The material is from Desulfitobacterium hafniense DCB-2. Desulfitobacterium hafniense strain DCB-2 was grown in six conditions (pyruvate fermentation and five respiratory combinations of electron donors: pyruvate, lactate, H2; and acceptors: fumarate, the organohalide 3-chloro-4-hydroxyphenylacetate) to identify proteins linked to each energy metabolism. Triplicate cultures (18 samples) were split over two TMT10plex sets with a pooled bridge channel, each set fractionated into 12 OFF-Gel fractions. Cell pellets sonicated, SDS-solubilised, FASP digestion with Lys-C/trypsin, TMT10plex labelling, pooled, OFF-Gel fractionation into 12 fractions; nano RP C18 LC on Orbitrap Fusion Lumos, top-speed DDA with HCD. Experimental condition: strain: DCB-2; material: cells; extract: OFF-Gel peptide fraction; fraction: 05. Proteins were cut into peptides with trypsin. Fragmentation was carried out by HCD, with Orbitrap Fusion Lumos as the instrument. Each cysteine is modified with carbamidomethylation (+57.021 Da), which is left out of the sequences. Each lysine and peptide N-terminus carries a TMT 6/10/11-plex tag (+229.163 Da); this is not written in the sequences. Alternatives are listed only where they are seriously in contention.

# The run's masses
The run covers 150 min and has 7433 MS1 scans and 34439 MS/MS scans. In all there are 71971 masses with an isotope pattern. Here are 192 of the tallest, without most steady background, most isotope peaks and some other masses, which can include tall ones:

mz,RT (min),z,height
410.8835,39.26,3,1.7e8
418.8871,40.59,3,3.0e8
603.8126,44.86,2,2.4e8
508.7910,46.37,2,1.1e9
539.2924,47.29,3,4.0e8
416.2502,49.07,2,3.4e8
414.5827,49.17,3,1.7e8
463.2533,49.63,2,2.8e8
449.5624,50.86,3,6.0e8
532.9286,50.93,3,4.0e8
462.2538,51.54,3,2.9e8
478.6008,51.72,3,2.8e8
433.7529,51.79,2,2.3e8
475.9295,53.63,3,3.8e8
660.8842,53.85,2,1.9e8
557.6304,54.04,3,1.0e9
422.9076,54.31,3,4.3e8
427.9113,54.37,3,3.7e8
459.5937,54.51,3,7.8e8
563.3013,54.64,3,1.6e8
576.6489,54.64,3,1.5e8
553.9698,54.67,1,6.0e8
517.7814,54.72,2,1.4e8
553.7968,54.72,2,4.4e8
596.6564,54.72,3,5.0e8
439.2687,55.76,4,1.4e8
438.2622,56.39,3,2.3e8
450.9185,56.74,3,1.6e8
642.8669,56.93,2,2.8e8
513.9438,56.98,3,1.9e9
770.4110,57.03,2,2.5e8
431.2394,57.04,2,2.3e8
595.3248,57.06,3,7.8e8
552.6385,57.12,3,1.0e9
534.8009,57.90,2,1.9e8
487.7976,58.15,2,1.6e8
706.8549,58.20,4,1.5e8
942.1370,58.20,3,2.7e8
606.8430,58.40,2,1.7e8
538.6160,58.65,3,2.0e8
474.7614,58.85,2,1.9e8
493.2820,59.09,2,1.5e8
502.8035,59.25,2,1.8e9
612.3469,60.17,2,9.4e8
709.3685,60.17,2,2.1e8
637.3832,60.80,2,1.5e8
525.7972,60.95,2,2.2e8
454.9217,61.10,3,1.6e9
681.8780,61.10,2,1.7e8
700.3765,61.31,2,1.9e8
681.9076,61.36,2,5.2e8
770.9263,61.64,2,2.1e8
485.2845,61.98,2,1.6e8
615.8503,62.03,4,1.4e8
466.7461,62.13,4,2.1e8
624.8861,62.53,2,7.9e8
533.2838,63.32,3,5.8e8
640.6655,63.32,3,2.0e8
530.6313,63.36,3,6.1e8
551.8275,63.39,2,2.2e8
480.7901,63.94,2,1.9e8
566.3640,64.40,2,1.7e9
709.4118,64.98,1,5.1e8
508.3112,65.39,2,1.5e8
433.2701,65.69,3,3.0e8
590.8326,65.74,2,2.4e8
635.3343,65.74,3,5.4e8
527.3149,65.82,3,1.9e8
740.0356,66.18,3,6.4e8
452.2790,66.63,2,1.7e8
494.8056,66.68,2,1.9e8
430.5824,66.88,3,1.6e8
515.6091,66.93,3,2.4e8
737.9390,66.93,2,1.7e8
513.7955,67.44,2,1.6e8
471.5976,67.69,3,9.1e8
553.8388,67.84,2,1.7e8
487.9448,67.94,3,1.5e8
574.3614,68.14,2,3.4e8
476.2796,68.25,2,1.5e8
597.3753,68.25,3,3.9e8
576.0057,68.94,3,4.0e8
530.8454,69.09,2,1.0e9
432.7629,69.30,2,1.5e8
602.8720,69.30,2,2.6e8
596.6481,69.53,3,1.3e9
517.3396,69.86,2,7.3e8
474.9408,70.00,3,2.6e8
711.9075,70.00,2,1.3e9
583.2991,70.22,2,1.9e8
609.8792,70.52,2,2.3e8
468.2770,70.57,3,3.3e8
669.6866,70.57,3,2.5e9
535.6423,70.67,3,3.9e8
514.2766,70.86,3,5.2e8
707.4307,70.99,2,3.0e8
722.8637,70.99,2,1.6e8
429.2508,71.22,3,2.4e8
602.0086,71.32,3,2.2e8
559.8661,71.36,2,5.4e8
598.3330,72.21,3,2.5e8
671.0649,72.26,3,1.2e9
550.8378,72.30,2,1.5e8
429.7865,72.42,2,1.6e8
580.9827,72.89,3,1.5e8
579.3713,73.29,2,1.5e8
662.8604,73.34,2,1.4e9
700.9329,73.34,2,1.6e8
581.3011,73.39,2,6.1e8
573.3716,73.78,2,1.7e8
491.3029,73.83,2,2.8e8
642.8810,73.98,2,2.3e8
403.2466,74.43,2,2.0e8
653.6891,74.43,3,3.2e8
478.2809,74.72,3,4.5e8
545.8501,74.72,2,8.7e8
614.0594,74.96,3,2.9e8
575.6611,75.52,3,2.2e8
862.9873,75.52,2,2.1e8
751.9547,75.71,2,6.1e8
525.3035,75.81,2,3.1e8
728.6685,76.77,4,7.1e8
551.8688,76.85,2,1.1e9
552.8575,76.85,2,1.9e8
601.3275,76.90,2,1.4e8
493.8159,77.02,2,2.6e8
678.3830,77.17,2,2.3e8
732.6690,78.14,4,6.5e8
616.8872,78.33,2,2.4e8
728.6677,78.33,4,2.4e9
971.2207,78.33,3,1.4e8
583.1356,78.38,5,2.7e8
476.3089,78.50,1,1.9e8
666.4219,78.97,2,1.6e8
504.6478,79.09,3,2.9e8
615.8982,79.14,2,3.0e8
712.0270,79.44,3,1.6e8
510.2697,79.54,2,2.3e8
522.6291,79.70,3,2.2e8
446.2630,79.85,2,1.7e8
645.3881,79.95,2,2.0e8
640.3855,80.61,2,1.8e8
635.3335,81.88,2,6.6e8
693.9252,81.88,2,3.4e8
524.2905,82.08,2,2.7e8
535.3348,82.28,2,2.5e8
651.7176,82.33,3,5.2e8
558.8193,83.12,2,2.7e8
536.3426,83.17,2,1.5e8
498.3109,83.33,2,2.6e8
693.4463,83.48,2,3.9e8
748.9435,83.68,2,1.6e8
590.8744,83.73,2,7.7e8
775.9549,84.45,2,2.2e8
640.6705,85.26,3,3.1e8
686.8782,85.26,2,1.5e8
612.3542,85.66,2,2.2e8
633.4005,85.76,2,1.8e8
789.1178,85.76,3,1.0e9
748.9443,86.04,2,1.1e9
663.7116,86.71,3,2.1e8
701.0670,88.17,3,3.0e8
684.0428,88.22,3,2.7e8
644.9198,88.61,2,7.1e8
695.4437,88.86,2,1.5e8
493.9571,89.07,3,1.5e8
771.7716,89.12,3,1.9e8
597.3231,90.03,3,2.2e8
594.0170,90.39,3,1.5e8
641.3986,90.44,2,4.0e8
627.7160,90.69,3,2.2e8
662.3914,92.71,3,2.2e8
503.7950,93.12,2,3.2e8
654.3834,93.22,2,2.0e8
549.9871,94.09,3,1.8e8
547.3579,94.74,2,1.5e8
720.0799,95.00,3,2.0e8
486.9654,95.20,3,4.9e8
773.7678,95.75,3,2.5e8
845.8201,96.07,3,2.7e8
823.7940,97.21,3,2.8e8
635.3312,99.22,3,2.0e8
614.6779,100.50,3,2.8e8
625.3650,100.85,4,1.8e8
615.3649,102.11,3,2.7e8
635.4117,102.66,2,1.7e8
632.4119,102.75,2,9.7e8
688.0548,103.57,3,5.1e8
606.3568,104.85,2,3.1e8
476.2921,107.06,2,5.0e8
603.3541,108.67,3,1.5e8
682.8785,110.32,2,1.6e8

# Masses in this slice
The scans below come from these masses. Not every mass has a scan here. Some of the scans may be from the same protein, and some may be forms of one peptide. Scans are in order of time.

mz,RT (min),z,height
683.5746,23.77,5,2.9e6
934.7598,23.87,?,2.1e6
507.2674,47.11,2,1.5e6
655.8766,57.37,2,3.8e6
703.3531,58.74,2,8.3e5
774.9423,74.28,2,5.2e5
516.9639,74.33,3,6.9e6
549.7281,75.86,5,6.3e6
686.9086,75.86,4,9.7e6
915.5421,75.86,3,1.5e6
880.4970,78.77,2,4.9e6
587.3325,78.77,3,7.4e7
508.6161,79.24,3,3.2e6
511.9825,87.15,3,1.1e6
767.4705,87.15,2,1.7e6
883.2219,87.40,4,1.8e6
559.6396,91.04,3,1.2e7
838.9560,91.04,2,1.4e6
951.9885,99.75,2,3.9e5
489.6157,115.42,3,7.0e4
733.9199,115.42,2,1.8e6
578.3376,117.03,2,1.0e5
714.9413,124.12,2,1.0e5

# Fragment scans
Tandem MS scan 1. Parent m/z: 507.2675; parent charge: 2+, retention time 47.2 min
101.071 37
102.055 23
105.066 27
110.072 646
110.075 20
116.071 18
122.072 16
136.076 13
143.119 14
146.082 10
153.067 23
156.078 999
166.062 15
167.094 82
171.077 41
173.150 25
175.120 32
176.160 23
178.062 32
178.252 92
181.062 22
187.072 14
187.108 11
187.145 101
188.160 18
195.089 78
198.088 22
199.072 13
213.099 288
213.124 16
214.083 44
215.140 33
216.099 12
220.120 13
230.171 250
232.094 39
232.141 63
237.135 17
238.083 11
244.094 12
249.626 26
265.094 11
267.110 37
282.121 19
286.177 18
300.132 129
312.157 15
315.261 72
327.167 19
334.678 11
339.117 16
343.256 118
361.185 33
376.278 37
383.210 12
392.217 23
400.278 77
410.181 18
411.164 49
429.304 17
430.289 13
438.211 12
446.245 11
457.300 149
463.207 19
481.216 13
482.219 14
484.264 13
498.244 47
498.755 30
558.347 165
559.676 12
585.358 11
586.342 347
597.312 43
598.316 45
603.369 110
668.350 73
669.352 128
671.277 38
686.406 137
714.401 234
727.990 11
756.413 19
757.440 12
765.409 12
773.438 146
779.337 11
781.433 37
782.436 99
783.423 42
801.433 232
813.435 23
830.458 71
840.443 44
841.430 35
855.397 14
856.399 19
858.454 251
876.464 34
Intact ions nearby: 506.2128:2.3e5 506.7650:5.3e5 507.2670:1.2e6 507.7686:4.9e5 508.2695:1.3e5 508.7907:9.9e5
Best match: LGGEQSGH [0.99]
Peak labels: 156.078 is y1+ | 110.072 is imm. H | 586.342 is b4+ | 213.099 is y2+ | 858.454 is b7+ | 230.171 is cleaved tag | 714.401 is b5+ | 801.433 is b6+ | 558.347 is a4+ | 457.300 is b3+ | 773.438 is a6+ | 686.406 is a5+ | 300.132 is y3+ | 343.256 is b1+ | 195.089 is y2-H2O+ | 400.278 is b2+ | 315.261 is a1+ | 830.458 is a7+ | 411.164 is y4-NH3+ | 840.443 is b7-H2O+ | 783.423 is b6-H2O+ | 671.277 is y7+ | 101.071 is imm. Q | 841.430 is b7-NH3+ | 498.755 is prec-NH3++ | 102.055 is imm. E | 198.088 is int QS-H2O | 282.121 is y3-H2O+ | 410.181 is y4-H2O+ | 429.304 is a3+ | 187.072 is int GE | 216.099 is int QS | 244.094 is int GGE

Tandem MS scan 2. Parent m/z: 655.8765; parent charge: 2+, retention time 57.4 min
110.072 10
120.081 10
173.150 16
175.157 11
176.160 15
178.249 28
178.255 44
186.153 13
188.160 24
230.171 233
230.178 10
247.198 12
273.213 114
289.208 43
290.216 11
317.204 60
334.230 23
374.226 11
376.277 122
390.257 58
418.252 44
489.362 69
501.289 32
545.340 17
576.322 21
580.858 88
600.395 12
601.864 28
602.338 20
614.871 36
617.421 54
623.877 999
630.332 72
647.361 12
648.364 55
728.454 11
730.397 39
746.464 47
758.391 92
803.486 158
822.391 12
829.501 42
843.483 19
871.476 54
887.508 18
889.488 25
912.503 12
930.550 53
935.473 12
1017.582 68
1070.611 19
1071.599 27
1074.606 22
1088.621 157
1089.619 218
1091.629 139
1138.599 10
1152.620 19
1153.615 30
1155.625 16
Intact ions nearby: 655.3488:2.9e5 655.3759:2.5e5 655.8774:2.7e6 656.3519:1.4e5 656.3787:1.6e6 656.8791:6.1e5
Best match: STM(ox)EQLK [0.90]
Peak labels: 623.877 is prec-CH4SO++ | 230.171 is cleaved tag | 376.277 is y1+ | 758.391 is b5-CH4SO+ | 630.332 is b4-CH4SO+ | 489.362 is y2+ | 317.204 is b1+ | 390.257 is a2+ | 617.421 is y3+ | 871.476 is b6-CH4SO+ | 930.550 is y6-CH4SO+ | 746.464 is y4+ | 418.252 is b2+ | 289.208 is a1+ | 829.501 is y5-CH4SO+ | 501.289 is b3-CH4SO+ | 647.361 is prec-NH3++ | 935.473 is b6+ | 822.391 is b5+ | 600.395 is y3-NH3+ | 728.454 is y4-H2O+

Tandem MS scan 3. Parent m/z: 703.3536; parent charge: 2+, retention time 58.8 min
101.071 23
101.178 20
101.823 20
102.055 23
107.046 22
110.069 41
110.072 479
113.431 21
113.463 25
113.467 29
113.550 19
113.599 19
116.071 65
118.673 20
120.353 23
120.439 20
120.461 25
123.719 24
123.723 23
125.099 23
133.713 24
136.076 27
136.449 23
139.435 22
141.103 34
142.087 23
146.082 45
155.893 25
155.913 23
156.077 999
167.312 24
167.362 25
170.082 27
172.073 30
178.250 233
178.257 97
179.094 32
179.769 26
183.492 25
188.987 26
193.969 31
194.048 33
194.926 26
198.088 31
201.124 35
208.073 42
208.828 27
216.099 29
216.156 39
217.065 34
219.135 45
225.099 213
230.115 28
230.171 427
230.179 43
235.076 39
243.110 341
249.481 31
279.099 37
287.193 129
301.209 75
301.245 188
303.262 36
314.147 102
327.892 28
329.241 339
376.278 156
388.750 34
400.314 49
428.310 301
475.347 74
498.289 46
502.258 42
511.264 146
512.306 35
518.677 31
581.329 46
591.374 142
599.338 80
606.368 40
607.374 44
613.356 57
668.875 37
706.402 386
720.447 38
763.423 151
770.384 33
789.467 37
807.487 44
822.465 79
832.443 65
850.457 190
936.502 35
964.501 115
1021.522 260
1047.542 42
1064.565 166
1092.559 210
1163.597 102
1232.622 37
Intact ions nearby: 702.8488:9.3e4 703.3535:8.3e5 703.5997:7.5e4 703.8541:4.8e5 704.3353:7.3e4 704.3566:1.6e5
Best match: VVYDGSNGAASH [0.99]
Peak labels: 156.077 is y1+ | 110.072 is imm. H | 230.171 is cleaved tag | 706.402 is b4+ | 243.110 is y2+ | 329.241 is b1+ | 428.310 is b2+ | 1021.522 is b8+ | 225.099 is y2-H2O+ | 1092.559 is b9+ | 850.457 is b6+ | 301.245 is a1+ | 1064.565 is a9+ | 763.423 is b5+ | 591.374 is b3+ | 964.501 is b7+ | 314.147 is y3+ | 1163.597 is b10+ | 822.465 is a6+ | 832.443 is b6-H2O+ | 400.314 is a2+ | 1232.622 is b11-H2O+ | 279.099 is int YD | 936.502 is a7+ | 172.073 is int NG | 230.115 is int AAS | 136.076 is imm. Y

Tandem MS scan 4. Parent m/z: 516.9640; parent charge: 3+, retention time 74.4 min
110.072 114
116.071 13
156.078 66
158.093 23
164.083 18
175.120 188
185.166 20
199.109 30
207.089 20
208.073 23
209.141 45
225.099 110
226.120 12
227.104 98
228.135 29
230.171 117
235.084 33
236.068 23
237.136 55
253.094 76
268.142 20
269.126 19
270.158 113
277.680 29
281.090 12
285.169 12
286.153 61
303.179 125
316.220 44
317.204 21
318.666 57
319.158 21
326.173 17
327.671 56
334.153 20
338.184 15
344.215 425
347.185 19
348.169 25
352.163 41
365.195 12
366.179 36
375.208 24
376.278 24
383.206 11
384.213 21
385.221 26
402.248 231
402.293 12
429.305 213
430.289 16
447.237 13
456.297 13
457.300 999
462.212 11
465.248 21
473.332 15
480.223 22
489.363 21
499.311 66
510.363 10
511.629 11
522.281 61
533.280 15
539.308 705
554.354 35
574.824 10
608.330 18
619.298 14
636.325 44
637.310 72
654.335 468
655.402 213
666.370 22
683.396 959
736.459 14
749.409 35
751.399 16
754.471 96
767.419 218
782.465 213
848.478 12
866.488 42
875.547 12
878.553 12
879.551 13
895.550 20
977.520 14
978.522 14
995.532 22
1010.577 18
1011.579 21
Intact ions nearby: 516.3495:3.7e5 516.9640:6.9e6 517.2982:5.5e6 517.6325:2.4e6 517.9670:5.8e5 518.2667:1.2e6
Best match: NLPEVLN(deam)HVQR [0.99]
Peak labels: 457.300 is b2+ | 683.396 is b4+ | 539.308 is y4+ | 654.335 is y5+ | 344.215 is b1+ | 402.248 is y3+ | 767.419 is y6+ | 655.402 is a4+ | 782.465 is b5+ | 429.305 is a2+ | 175.120 is y1+ | 303.179 is y2+ | 230.171 is cleaved tag | 110.072 is imm. H | 270.158 is y4++ | 225.099 is int N(deam)H-CO | 227.104 is int PE | 754.471 is a5+ | 253.094 is int N(deam)H | 637.310 is y5-NH3+ | 522.281 is y4-NH3+ | 286.153 is y2-NH3+ | 327.671 is y5++ | 237.136 is int HV | 209.141 is int HV-CO | 316.220 is a1+ | 866.488 is y7+ | 352.163 is int N(deam)HV | 366.179 is int LN(deam)H | 554.354 is b3+ | 199.109 is int PE-CO | 228.135 is int VQ | 385.221 is y3-NH3+ | 158.093 is y1-NH3+ | 480.223 is int N(deam)HVQ | 666.370 is b4-NH3+ | 995.532 is y8+ | 319.158 is y5-NH3++ | 384.213 is y6++ | 465.248 is int VLN(deam)H | 1011.579 is b7+ 13C | 895.550 is b6+ | 1010.577 is b7+ | 326.173 is int PEV | 978.522 is y8-H2O+ 13C | 977.520 is y8-H2O+ | 365.195 is int HVQ | 285.169 is y2-H2O+

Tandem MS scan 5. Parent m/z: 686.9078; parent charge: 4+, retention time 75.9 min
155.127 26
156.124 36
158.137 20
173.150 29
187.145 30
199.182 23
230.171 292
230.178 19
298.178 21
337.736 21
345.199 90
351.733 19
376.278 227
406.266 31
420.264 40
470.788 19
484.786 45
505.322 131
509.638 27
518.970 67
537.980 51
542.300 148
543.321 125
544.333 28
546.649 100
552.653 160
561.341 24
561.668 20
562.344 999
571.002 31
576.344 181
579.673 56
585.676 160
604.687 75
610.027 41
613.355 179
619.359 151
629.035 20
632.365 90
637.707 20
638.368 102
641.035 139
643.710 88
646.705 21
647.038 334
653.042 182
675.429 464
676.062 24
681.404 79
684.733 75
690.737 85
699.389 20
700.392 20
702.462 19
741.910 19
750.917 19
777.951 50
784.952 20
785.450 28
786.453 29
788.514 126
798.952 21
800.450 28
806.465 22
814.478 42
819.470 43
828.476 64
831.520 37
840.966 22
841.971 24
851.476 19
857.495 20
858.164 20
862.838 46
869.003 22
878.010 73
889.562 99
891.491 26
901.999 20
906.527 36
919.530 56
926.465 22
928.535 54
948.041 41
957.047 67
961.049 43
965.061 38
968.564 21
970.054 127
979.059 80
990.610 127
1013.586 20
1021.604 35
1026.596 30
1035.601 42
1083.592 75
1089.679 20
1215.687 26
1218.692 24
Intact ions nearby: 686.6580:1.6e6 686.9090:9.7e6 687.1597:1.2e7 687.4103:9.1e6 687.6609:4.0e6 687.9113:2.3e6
Best match: DKHEDKNTVTTLIGEK [0.99]
Peak labels: 562.344 is y3+ | 675.429 is y4+ | 230.171 is cleaved tag | 376.278 is y1+ | 653.042 is b11+++ | 585.676 is b9+++ | 552.653 is b8+++ | 619.359 is b10+++ | 542.300 is b5++ | 505.322 is y2+ | 990.610 is y7+ | 970.054 is b11-H2O++ | 788.514 is y5+ | 889.562 is y6+ | 345.199 is b1+ | 690.737 is b12+++ | 979.059 is b11++ | 1083.592 is b5+ | 878.010 is b9++ | 518.970 is b7+++ | 828.476 is b8++ | 919.530 is b10-H2O++ | 928.535 is b10++ | 777.951 is b7++ | 484.786 is b4++ | 819.470 is b8-H2O++ | 1035.601 is b12++ | 420.264 is b3++ | 831.520 is y11++ | 1026.596 is b12-H2O++ | 544.333 is y3-H2O+ | 869.003 is b9-H2O++ | 968.564 is b4+ | 1089.679 is y8+ | 351.733 is b2++ | 702.462 is b2+

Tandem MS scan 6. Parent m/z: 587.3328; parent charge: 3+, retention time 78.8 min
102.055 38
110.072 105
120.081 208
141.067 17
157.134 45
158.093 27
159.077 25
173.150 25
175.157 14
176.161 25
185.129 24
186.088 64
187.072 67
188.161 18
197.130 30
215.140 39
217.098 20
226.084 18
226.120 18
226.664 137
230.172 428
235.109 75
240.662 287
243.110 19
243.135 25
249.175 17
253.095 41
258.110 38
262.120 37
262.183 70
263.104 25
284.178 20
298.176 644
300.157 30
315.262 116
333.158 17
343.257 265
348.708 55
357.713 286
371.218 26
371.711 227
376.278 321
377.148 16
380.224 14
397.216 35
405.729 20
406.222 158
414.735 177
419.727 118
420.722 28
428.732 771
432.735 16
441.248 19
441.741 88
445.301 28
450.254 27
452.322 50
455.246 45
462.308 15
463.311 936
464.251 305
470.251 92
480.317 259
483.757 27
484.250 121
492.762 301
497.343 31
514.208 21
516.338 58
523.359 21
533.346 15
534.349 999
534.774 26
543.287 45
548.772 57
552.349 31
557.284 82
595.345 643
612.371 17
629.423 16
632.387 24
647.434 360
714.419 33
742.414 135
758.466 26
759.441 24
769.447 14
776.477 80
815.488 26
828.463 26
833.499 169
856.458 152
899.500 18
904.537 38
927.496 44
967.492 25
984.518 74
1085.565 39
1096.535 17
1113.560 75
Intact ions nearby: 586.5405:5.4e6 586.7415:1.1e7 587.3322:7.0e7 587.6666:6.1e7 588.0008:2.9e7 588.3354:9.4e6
Best match: IHDFNAGELASK [0.99]
Peak labels: 534.349 is y3+ | 463.311 is y2+ | 428.732 is b5++ | 298.176 is b3++ | 595.345 is b3+ | 230.172 is cleaved tag | 647.434 is y4+ | 376.278 is y1+ | 464.251 is b6++ | 492.762 is b7++ | 240.662 is b2++ | 343.257 is b1+ | 480.317 is b2+ | 371.711 is b4++ | 120.081 is imm. F | 833.499 is y6+ | 856.458 is b5+ | 742.414 is b4+ | 484.250 is b7-NH3++ | 419.727 is b5-H2O++ | 315.262 is a1+ | 110.072 is imm. H | 557.284 is b8++ | 776.477 is y5+ | 235.109 is int DF-CO | 1113.560 is b8+ | 984.518 is b7+ | 187.072 is int GE | 186.088 is int NA | 516.338 is y3-H2O+ | 548.772 is b8-NH3++ | 452.322 is a2+ | 455.246 is b6-H2O++ | 157.134 is int LA-CO | 927.496 is b6+ | 253.095 is int HD | 215.140 is int EL-CO | 1085.565 is a8+ | 258.110 is int AGE | 102.055 is imm. E | 904.537 is y7+ | 262.120 is int FN | 714.419 is a4+ | 300.157 is int GEL | 445.301 is y2-H2O+ | 483.757 is b7-H2O++ | 158.093 is int NA-CO | 758.466 is y5-H2O+ | 828.463 is a5+ | 815.488 is y6-H2O+ | 967.492 is b7-NH3+ | 159.077 is int AS | 243.135 is int EL | 263.104 is int DF | 185.129 is int LA | 514.208 is int HDFN | 243.110 is int NAG | 899.500 is a6+ | 141.067 is int AS-H2O | 333.158 is int FNA | 1096.535 is b8-NH3+ | 377.148 is int DFN | 629.423 is y4-H2O+ | 462.308 is b2-H2O+ | 380.224 is y5-NH3++

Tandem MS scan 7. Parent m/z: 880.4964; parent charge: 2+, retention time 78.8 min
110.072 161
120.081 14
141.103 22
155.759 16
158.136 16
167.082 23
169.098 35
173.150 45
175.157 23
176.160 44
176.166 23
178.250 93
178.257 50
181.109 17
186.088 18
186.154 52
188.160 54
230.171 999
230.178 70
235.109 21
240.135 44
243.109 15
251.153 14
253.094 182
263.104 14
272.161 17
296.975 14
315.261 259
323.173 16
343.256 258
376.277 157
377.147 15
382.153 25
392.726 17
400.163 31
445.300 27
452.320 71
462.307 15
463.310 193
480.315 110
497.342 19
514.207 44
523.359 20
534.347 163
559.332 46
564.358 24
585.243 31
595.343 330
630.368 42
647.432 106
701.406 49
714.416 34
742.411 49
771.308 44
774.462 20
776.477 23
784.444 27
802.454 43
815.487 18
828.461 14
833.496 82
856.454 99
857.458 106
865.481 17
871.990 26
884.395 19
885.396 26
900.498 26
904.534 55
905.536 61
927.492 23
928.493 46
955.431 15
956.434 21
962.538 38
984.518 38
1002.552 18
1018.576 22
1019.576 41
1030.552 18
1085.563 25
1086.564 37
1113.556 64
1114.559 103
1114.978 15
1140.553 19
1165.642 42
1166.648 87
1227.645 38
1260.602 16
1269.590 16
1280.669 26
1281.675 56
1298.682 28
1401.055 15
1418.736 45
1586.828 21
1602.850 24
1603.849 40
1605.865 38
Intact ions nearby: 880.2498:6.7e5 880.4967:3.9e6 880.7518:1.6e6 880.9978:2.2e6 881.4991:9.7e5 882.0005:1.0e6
The same neutral mass as scan 6, in a different charge state and at about the same time. Recurring here: scan 6's b8+, y1+, y2+, y3+, y4+, y5+, y6+ and y7+.
Best match: IHDFNAGELASK [0.99]
Peak labels: 230.171 is cleaved tag | 595.343 is b3+ | 315.261 is a1+ | 343.256 is b1+ | 463.310 is y2+ | 253.094 is int HD | 534.347 is y3+ | 110.072 is imm. H | 376.277 is y1+ | 480.315 is b2+ | 647.432 is y4+ | 857.458 is b5+ 13C | 856.454 is b5+ | 833.496 is y6+ | 452.320 is a2+ | 1113.556 is b8+ | 905.536 is y7+ 13C | 904.534 is y7+ | 742.411 is b4+ | 514.207 is int HDFN | 1165.642 is y9+ | 984.518 is b7+ | 714.416 is a4+ | 400.163 is int HDF | 445.300 is y2-H2O+ | 1280.669 is y10+ | 1085.563 is a8+ | 927.492 is b6+ | 776.477 is y5+ | 1018.576 is y8+ | 235.109 is int DF-CO | 186.088 is int NA | 815.487 is y6-H2O+ | 272.161 is int LAS | 462.307 is b2-H2O+ | 377.147 is int DFN | 243.109 is int NAG | 263.104 is int DF | 120.081 is imm. F | 828.461 is a5+

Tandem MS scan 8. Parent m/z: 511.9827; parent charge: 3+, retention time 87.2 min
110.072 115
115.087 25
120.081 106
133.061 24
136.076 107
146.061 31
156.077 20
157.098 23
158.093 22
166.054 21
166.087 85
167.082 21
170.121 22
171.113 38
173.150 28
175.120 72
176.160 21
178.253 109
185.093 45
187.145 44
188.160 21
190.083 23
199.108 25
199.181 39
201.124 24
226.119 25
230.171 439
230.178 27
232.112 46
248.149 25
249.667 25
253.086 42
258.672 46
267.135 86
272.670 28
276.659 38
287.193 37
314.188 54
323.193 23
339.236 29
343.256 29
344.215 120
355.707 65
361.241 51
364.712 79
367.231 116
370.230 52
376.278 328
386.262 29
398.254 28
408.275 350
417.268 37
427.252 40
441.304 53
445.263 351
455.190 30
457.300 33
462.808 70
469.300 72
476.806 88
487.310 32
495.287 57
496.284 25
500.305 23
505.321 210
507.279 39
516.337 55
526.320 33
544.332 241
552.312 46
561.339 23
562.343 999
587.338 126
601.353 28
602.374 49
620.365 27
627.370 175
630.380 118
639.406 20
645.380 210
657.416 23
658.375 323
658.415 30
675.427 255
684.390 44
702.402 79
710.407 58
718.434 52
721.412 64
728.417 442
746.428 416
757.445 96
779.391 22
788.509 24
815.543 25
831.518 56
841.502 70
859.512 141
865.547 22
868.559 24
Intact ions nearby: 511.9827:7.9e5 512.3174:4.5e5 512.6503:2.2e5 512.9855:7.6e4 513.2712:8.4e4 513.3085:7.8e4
Relative to scan 5, the neutral mass is about 1210.68 Da lighter. The peaks in common include scan 5's y1+, y2+, y3+, y4+ and y5+.
Best match: NTVTTLIGEK [0.99]
Peak labels: 562.343 is y3+ | 728.417 is b5-H2O+ | 230.171 is cleaved tag | 746.428 is b5+ | 445.263 is b2+ | 376.278 is y1+ | 675.427 is y4+ | 544.332 is b3+ | 505.321 is y2+ | 645.380 is b4+ | 627.370 is b4-H2O+ | 859.512 is b6+ | 344.215 is b1+ | 841.502 is b6-H2O+ | 831.518 is a6+ | 516.337 is a3+ | 718.434 is a5+ | 427.252 is b2-H2O+ | 171.113 is int IG | 417.268 is a2+ | 526.320 is b3-H2O+ | 487.310 is y2-H2O+ | 272.670 is y3-H2O++ | 788.509 is y5+ | 201.124 is int TV | 657.416 is y4-H2O+

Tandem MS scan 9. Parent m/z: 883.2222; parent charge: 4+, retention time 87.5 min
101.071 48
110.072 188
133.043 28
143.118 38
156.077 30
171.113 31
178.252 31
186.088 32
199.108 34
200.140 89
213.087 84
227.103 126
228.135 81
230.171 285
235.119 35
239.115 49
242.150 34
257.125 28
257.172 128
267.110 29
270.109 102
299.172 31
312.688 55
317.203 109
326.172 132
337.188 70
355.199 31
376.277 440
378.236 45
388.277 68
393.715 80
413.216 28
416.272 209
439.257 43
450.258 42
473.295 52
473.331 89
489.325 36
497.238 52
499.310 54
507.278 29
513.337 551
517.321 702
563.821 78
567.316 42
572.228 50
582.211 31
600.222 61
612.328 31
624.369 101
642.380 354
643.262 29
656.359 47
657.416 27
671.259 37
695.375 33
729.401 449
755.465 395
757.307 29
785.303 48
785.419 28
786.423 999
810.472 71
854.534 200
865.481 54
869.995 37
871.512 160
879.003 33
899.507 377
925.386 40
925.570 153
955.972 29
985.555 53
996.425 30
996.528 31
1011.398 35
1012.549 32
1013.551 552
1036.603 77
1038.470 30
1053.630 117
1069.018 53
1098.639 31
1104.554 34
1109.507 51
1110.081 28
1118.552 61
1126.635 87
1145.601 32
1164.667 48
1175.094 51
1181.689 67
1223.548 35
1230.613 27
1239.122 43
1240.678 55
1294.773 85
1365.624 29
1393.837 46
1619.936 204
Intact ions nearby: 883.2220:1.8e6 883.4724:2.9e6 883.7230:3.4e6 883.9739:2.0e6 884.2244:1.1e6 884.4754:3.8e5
Best match: SVTPDGININAGCGSTHPEVLQQAVIEHK [0.99]
Peak labels: 786.423 is b6+ | 517.321 is b3+ | 1013.551 is b8+ | 513.337 is y2+ | 729.401 is b5+ | 376.277 is y1+ | 755.465 is y4+ | 899.507 is b7+ | 642.380 is y3+ | 230.171 is cleaved tag | 416.272 is b2+ | 1619.936 is y12+ | 854.534 is y5+ | 110.072 is imm. H | 871.512 is a7+ | 925.570 is y6+ | 326.172 is int PEV | 257.172 is y2++ | 227.103 is int PE | 1053.630 is y7+ | 317.203 is b1+ | 270.109 is int PDG | 624.369 is y3-H2O+ | 200.140 is int IN-CO | 1126.635 is b9+ | 1294.773 is y9+ | 213.087 is int PD | 228.135 is int IN | 1036.603 is y7-NH3+ | 810.472 is y12++ | 388.277 is a2+ | 1181.689 is y8+ | 1118.552 is b20++ | 312.688 is y3-H2O++ | 1240.678 is b10+ | 499.310 is b3-H2O+ | 1069.018 is b19++ | 985.555 is a8+ | 497.238 is int PDGIN | 1175.094 is b21++ | 239.115 is int TH | 1164.667 is y8-NH3+ | 101.071 is imm. Q | 1393.837 is y10+ | 378.236 is y4++ | 1239.122 is b22++ | 439.257 is int PEVL | 567.316 is int PEVLQ | 143.118 is int GI-CO | 869.995 is y13-H2O++ | 489.325 is a3+ | 235.119 is int HP | 242.150 is int LQ | 199.108 is int TP | 879.003 is y13++ | 695.375 is int PEVLQQ | 1145.601 is y19++ | 186.088 is int NA | 171.113 is int GI | 299.172 is int INA | 996.528 is b8-NH3+ | 1098.639 is a9+ | 267.110 is int EH | 955.972 is b17++ | 133.043 is imm. C(cam) | 1110.081 is y18++ | 257.125 is int QQ | 413.216 is int NINA | 1230.613 is b22-NH3++

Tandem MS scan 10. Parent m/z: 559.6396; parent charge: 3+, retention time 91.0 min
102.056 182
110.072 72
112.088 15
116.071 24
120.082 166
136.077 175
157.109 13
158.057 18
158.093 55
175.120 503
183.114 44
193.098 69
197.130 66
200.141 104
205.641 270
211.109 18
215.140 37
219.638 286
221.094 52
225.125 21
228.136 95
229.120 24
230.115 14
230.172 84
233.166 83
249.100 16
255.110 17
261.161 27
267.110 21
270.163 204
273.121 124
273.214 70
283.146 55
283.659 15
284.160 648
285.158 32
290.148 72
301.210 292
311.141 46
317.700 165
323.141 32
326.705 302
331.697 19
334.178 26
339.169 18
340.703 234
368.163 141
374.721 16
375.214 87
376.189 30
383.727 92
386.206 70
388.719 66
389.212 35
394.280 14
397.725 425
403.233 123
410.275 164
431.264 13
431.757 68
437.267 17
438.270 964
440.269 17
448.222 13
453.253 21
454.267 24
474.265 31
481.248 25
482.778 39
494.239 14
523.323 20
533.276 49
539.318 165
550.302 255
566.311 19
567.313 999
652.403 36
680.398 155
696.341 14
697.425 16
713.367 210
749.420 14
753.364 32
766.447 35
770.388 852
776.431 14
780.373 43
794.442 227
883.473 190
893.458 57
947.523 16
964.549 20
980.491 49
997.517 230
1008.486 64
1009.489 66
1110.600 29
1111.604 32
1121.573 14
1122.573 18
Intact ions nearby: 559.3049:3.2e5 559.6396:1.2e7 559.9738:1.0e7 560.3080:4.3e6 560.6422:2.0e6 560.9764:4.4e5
Best match: AHEINIGYFIDR [0.99]
Peak labels: 567.313 is b3+ | 438.270 is b2+ | 770.388 is y6+ | 284.160 is b3++ | 175.120 is y1+ | 397.725 is b5++ | 301.210 is b1+ | 219.638 is b2++ | 550.302 is y4+ | 340.703 is b4++ | 997.517 is y8+ | 794.442 is b5+ | 713.367 is y5+ | 883.473 is y7+ | 102.056 is imm. E | 136.077 is imm. Y | 120.082 is imm. F | 539.318 is a3+ | 410.275 is a2+ | 680.398 is b4+ | 368.163 is int GYF | 273.121 is y2-NH3+ | 403.233 is y3+ | 200.141 is int IN-CO | 228.136 is int IN | 230.172 is cleaved tag | 233.166 is int FI-CO | 110.072 is imm. H | 290.148 is y2+ | 386.206 is y3-NH3+ | 273.214 is a1+ | 193.098 is int GY-CO | 388.719 is b5-H2O++ | 283.146 is int YF-CO | 158.093 is y1-NH3+ | 221.094 is int GY | 533.276 is y4-NH3+ | 980.491 is y8-NH3+ | 311.141 is int YF | 482.778 is b7++ | 652.403 is a4+ | 766.447 is a5+ | 389.212 is b5-NH3++ | 285.158 is int NIG | 1111.604 is y9+ 13C | 753.364 is y6-NH3+ | 474.265 is b7-NH3++ | 376.189 is int FID | 1110.600 is y9+ | 261.161 is int FI | 334.178 is int IGY | 481.248 is int IGYF | 229.120 is int ID | 454.267 is b6++ | 267.110 is int HE | 964.549 is b7+ | 331.697 is b4-H2O++ | 947.523 is b7-NH3+ | 249.100 is int HE-H2O | 112.088 is imm. R-NH3 | 494.239 is int HEIN | 776.431 is b5-H2O+ | 696.341 is y5-NH3+ | 448.222 is int NIGY | 157.109 is y1-H2O+

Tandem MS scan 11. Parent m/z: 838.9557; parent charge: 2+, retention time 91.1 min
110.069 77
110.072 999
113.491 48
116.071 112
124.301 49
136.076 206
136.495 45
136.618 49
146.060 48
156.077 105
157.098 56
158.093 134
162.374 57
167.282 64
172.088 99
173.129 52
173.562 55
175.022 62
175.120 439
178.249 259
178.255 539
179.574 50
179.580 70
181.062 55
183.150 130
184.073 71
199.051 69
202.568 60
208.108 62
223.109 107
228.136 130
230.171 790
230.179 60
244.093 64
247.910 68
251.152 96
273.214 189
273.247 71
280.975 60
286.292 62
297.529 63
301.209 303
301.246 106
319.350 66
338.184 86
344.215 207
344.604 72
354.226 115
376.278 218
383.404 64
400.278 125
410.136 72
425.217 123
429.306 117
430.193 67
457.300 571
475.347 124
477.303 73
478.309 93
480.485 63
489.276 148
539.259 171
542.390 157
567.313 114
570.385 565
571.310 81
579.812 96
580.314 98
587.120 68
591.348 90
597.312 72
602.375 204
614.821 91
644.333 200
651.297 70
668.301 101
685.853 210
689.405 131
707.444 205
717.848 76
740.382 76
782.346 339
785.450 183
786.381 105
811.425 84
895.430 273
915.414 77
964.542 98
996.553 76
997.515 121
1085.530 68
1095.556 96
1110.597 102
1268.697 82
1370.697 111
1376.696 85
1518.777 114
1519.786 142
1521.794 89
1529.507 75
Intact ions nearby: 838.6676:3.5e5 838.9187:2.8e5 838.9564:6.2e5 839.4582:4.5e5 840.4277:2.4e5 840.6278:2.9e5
The same neutral mass as scan 10, in a different charge state and at about the same time. Recurring here: scan 10's b1+, b3+, b7+, y1+, y8+ and y9+.
Best match: AHEINIGYFIDR [0.90]
Peak labels: 110.072 is imm. H | 230.171 is cleaved tag | 175.120 is y1+ | 301.209 is b1+ | 136.076 is imm. Y | 273.214 is a1+ | 158.093 is y1-NH3+ | 997.515 is y8+ | 567.313 is b3+ | 1110.597 is y9+ | 964.542 is b7+ | 1376.696 is y11+

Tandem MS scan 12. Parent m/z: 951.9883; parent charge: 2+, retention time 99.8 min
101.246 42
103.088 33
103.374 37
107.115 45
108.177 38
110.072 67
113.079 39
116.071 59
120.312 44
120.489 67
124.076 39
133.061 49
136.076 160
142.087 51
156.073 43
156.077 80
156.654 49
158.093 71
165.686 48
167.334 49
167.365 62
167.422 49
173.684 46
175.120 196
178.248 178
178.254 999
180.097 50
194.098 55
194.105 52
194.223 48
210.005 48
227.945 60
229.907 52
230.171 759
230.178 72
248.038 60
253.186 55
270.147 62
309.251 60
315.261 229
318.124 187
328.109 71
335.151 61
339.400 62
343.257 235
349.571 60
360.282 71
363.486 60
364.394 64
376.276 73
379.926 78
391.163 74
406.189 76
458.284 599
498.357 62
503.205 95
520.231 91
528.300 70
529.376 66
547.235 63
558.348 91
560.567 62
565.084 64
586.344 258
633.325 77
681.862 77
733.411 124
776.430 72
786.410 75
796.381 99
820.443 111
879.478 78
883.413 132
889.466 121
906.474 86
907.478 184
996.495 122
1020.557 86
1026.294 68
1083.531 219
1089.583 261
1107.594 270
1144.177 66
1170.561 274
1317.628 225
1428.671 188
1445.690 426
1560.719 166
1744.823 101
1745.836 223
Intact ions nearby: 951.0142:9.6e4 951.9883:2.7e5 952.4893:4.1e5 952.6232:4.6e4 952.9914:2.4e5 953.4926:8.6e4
Best match: LDQFSSLSYINACR [0.99]
Peak labels: 230.171 is cleaved tag | 458.284 is b2+ | 1445.690 is y12+ | 1170.561 is y10+ | 1107.594 is b8+ | 1089.583 is b8-H2O+ | 586.344 is b3+ | 343.257 is b1+ | 315.261 is a1+ | 1317.628 is y11+ | 1083.531 is y9+ | 175.120 is y1+ | 1428.671 is y12-NH3+ | 318.124 is y2-NH3+ | 907.478 is b6+ | 1560.719 is y13+ | 136.076 is imm. Y | 883.413 is y7+ | 733.411 is b4+ | 996.495 is y8+ | 889.466 is b6-H2O+ | 820.443 is b5+ | 796.381 is y6+ | 503.205 is y4-NH3+ | 520.231 is y4+ | 558.348 is a3+ | 1020.557 is b7+ | 879.478 is a6+ | 406.189 is y3+ | 391.163 is int DQF | 158.093 is y1-NH3+ | 335.151 is y2+

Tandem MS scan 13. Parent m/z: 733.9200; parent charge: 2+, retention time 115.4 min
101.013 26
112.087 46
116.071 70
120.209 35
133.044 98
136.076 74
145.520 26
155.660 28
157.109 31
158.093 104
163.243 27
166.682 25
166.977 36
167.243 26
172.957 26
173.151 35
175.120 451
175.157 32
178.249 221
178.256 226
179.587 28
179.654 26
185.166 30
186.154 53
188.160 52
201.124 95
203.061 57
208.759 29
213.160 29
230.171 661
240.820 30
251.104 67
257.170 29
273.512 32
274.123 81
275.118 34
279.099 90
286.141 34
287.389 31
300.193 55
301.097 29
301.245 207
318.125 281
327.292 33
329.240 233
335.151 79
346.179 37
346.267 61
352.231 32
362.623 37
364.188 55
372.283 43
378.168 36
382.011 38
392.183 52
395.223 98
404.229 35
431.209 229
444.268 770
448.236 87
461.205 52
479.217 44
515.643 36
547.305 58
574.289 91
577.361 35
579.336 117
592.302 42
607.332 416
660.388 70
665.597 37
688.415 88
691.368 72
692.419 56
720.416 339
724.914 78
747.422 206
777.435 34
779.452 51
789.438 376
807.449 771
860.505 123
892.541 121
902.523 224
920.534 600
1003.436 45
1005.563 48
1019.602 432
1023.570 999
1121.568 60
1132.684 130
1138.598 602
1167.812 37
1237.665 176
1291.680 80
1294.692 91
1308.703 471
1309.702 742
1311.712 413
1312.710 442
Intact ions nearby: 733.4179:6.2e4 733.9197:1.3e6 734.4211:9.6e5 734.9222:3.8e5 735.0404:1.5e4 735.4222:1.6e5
Best match: VDYLSLVLCR [0.99]
Peak labels: 1023.570 is y8+ | 807.449 is b5+ | 444.268 is b2+ | 230.171 is cleaved tag | 1138.598 is y9+ | 920.534 is b6+ | 175.120 is y1+ | 1019.602 is b7+ | 607.332 is b3+ | 789.438 is b5-H2O+ | 720.416 is b4+ | 318.125 is y2-NH3+ | 329.240 is b1+ | 431.209 is y3-NH3+ | 902.523 is b6-H2O+ | 301.245 is a1+ | 747.422 is y6+ | 1132.684 is b8+ | 860.505 is y7+ | 892.541 is a6+ | 579.336 is a3+ | 158.093 is y1-NH3+ | 133.044 is imm. C(cam) | 201.124 is int LS | 279.099 is int DY | 448.236 is y3+ | 274.123 is int LC | 335.151 is y2+ | 724.914 is prec-H2O++ | 136.076 is imm. Y | 660.388 is y5+ | 251.104 is int DY-CO | 1121.568 is y9-NH3+ | 547.305 is y4+ | 692.419 is a4+ | 364.188 is int YLS | 300.193 is int SLV | 392.183 is int DYL | 779.452 is a5+ | 1005.563 is y8-H2O+ | 112.087 is imm. R-NH3 | 479.217 is int DYLS | 346.179 is int YLS-H2O | 157.109 is y1-H2O+ | 185.166 is int LV-CO | 213.160 is int LV

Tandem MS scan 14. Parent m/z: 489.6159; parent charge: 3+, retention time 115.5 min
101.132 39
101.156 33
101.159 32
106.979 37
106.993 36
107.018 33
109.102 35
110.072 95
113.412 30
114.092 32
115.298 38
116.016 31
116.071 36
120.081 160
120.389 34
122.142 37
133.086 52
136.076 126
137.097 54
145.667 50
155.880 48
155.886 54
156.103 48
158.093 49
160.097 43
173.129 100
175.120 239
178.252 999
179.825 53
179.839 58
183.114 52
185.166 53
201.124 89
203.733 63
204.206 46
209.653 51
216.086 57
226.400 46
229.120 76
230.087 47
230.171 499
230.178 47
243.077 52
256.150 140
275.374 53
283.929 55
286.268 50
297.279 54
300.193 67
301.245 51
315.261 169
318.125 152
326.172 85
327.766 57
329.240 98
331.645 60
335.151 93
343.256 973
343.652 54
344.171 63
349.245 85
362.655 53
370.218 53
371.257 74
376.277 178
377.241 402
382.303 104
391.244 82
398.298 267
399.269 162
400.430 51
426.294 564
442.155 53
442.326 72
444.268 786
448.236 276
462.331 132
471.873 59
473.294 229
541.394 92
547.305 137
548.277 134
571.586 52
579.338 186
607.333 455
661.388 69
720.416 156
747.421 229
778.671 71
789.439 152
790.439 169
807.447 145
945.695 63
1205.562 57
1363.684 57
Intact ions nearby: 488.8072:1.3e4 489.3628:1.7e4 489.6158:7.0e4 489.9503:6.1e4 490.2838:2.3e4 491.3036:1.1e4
Same neutral mass as scan 13, at another charge and at about the same time. Recurring here: scan 13's b3+, b4+, b5+, y1+, y2+, y3+, y4+ and y6+.
Best match: VDYLSLVLCR [0.99]
Peak labels: 444.268 is b2+ | 230.171 is cleaved tag | 607.333 is b3+ | 448.236 is y3+ | 175.120 is y1+ | 747.421 is y6+ | 579.338 is a3+ | 720.416 is b4+ | 789.439 is b5-H2O+ | 318.125 is y2-NH3+ | 807.447 is b5+ | 547.305 is y4+ | 136.076 is imm. Y | 329.240 is b1+ | 335.151 is y2+ | 300.193 is int SLV | 301.245 is a1+ | 158.093 is y1-NH3+

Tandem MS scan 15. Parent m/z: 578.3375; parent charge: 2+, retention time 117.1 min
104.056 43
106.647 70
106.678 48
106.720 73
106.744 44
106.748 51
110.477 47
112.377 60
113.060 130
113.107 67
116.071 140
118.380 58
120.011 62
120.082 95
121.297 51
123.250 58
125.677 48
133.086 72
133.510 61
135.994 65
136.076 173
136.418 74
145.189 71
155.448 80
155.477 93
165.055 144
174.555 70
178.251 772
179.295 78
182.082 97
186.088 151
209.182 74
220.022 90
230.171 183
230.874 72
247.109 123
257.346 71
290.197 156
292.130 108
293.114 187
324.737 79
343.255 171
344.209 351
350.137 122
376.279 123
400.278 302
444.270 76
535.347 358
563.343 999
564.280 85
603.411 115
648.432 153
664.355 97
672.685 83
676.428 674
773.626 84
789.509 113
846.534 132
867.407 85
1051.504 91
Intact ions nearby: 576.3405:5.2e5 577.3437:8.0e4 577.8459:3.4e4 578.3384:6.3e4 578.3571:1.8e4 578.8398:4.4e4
Best match: LGYILGQY [0.99]
Peak labels: 563.343 is b3+ | 676.428 is b4+ | 535.347 is a3+ | 400.278 is b2+ | 293.114 is y2-NH3+ | 230.171 is cleaved tag | 136.076 is imm. Y | 343.255 is b1+ | 648.432 is a4+ | 846.534 is b6+ | 350.137 is y3-NH3+ | 789.509 is b5+ | 292.130 is y2-H2O+ | 182.082 is y1+

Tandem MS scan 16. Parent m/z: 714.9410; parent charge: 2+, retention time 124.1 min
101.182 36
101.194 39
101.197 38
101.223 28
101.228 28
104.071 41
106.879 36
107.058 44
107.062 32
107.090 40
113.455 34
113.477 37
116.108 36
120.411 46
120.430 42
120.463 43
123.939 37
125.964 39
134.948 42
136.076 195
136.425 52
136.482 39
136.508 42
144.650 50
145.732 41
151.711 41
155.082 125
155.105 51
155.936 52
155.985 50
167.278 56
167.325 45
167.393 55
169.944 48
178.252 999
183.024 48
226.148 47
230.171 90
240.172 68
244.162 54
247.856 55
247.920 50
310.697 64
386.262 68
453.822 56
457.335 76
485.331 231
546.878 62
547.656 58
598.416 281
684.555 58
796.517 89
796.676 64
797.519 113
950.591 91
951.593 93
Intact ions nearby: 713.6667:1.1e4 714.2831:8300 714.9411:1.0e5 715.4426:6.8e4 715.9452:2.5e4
Best match: VGVLPTPGIAYL [0.55]
Peak labels: 598.416 is b4+ | 485.331 is b3+ | 136.076 is imm. Y | 951.593 is b8+ 13C | 950.591 is b8+ | 230.171 is cleaved tag | 796.517 is b6+ | 457.335 is a3+ | 386.262 is b2+

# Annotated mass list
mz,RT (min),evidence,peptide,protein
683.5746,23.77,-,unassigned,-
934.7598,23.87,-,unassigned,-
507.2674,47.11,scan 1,LGGEQSGH,glmM
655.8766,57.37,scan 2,STM(ox)EQLK,Radical SAM domain protein (B8FTU4)
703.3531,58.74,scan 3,VVYDGSNGAASH,glmM
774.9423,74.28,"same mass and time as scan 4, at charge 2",NLPEVLN(deam)HVQR,Precorrin-2 C20-methyltransferase (B8G235)
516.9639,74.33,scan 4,NLPEVLN(deam)HVQR,Precorrin-2 C20-methyltransferase (B8G235)
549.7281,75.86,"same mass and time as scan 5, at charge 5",DKHEDKNTVTTLIGEK,Precorrin-2 C20-methyltransferase (B8G235)
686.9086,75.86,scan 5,DKHEDKNTVTTLIGEK,Precorrin-2 C20-methyltransferase (B8G235)
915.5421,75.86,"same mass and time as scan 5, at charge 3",DKHEDKNTVTTLIGEK,Precorrin-2 C20-methyltransferase (B8G235)
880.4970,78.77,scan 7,IHDFNAGELASK,Radical SAM domain protein (B8FTU4)
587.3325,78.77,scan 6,IHDFNAGELASK,Radical SAM domain protein (B8FTU4)
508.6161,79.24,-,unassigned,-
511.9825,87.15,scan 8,NTVTTLIGEK,Precorrin-2 C20-methyltransferase (B8G235)
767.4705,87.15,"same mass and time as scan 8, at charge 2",NTVTTLIGEK,Precorrin-2 C20-methyltransferase (B8G235)
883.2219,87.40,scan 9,SVTPDGININAGCGSTHPEVLQQAVIEHK,glmM
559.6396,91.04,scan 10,AHEINIGYFIDR,Radical SAM domain protein (B8FTU4)
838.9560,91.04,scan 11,AHEINIGYFIDR,Radical SAM domain protein (B8FTU4)
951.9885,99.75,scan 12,LDQFSSLSYINACR,Radical SAM domain protein (B8FTU4)
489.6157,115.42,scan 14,VDYLSLVLCR,Precorrin-2 C20-methyltransferase (B8G235)
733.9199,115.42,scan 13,VDYLSLVLCR,Precorrin-2 C20-methyltransferase (B8G235)
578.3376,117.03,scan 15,LGYILGQY,Radical SAM domain protein (B8FTU4)
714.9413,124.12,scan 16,VGVLPTPGIAYL (uncertain),"glmM, if the peptide is right"

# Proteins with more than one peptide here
- Scans 1, 3 and 9: 3 peptides of Phosphoglucosamine mutase (glmM, Q24NW7). These scans cover residues 175-186, 203-231 and 321-328 of its 445 residues. Scan 16 may belong here too.
- Scans 2, 6, 7, 10, 11, 12 and 15: 5 peptides of Radical SAM domain protein (Dhaf_4178, B8FTU4). These scans cover residues 56-67, 193-200, 316-322 and 397-422 of its 440 residues.
- Scans 4, 5, 8, 13 and 14: 4 peptides of Precorrin-2 C20-methyltransferase (Dhaf_1297, B8G235). These scans cover residues 4-19, 194-204 and 234-243 of its 247 residues.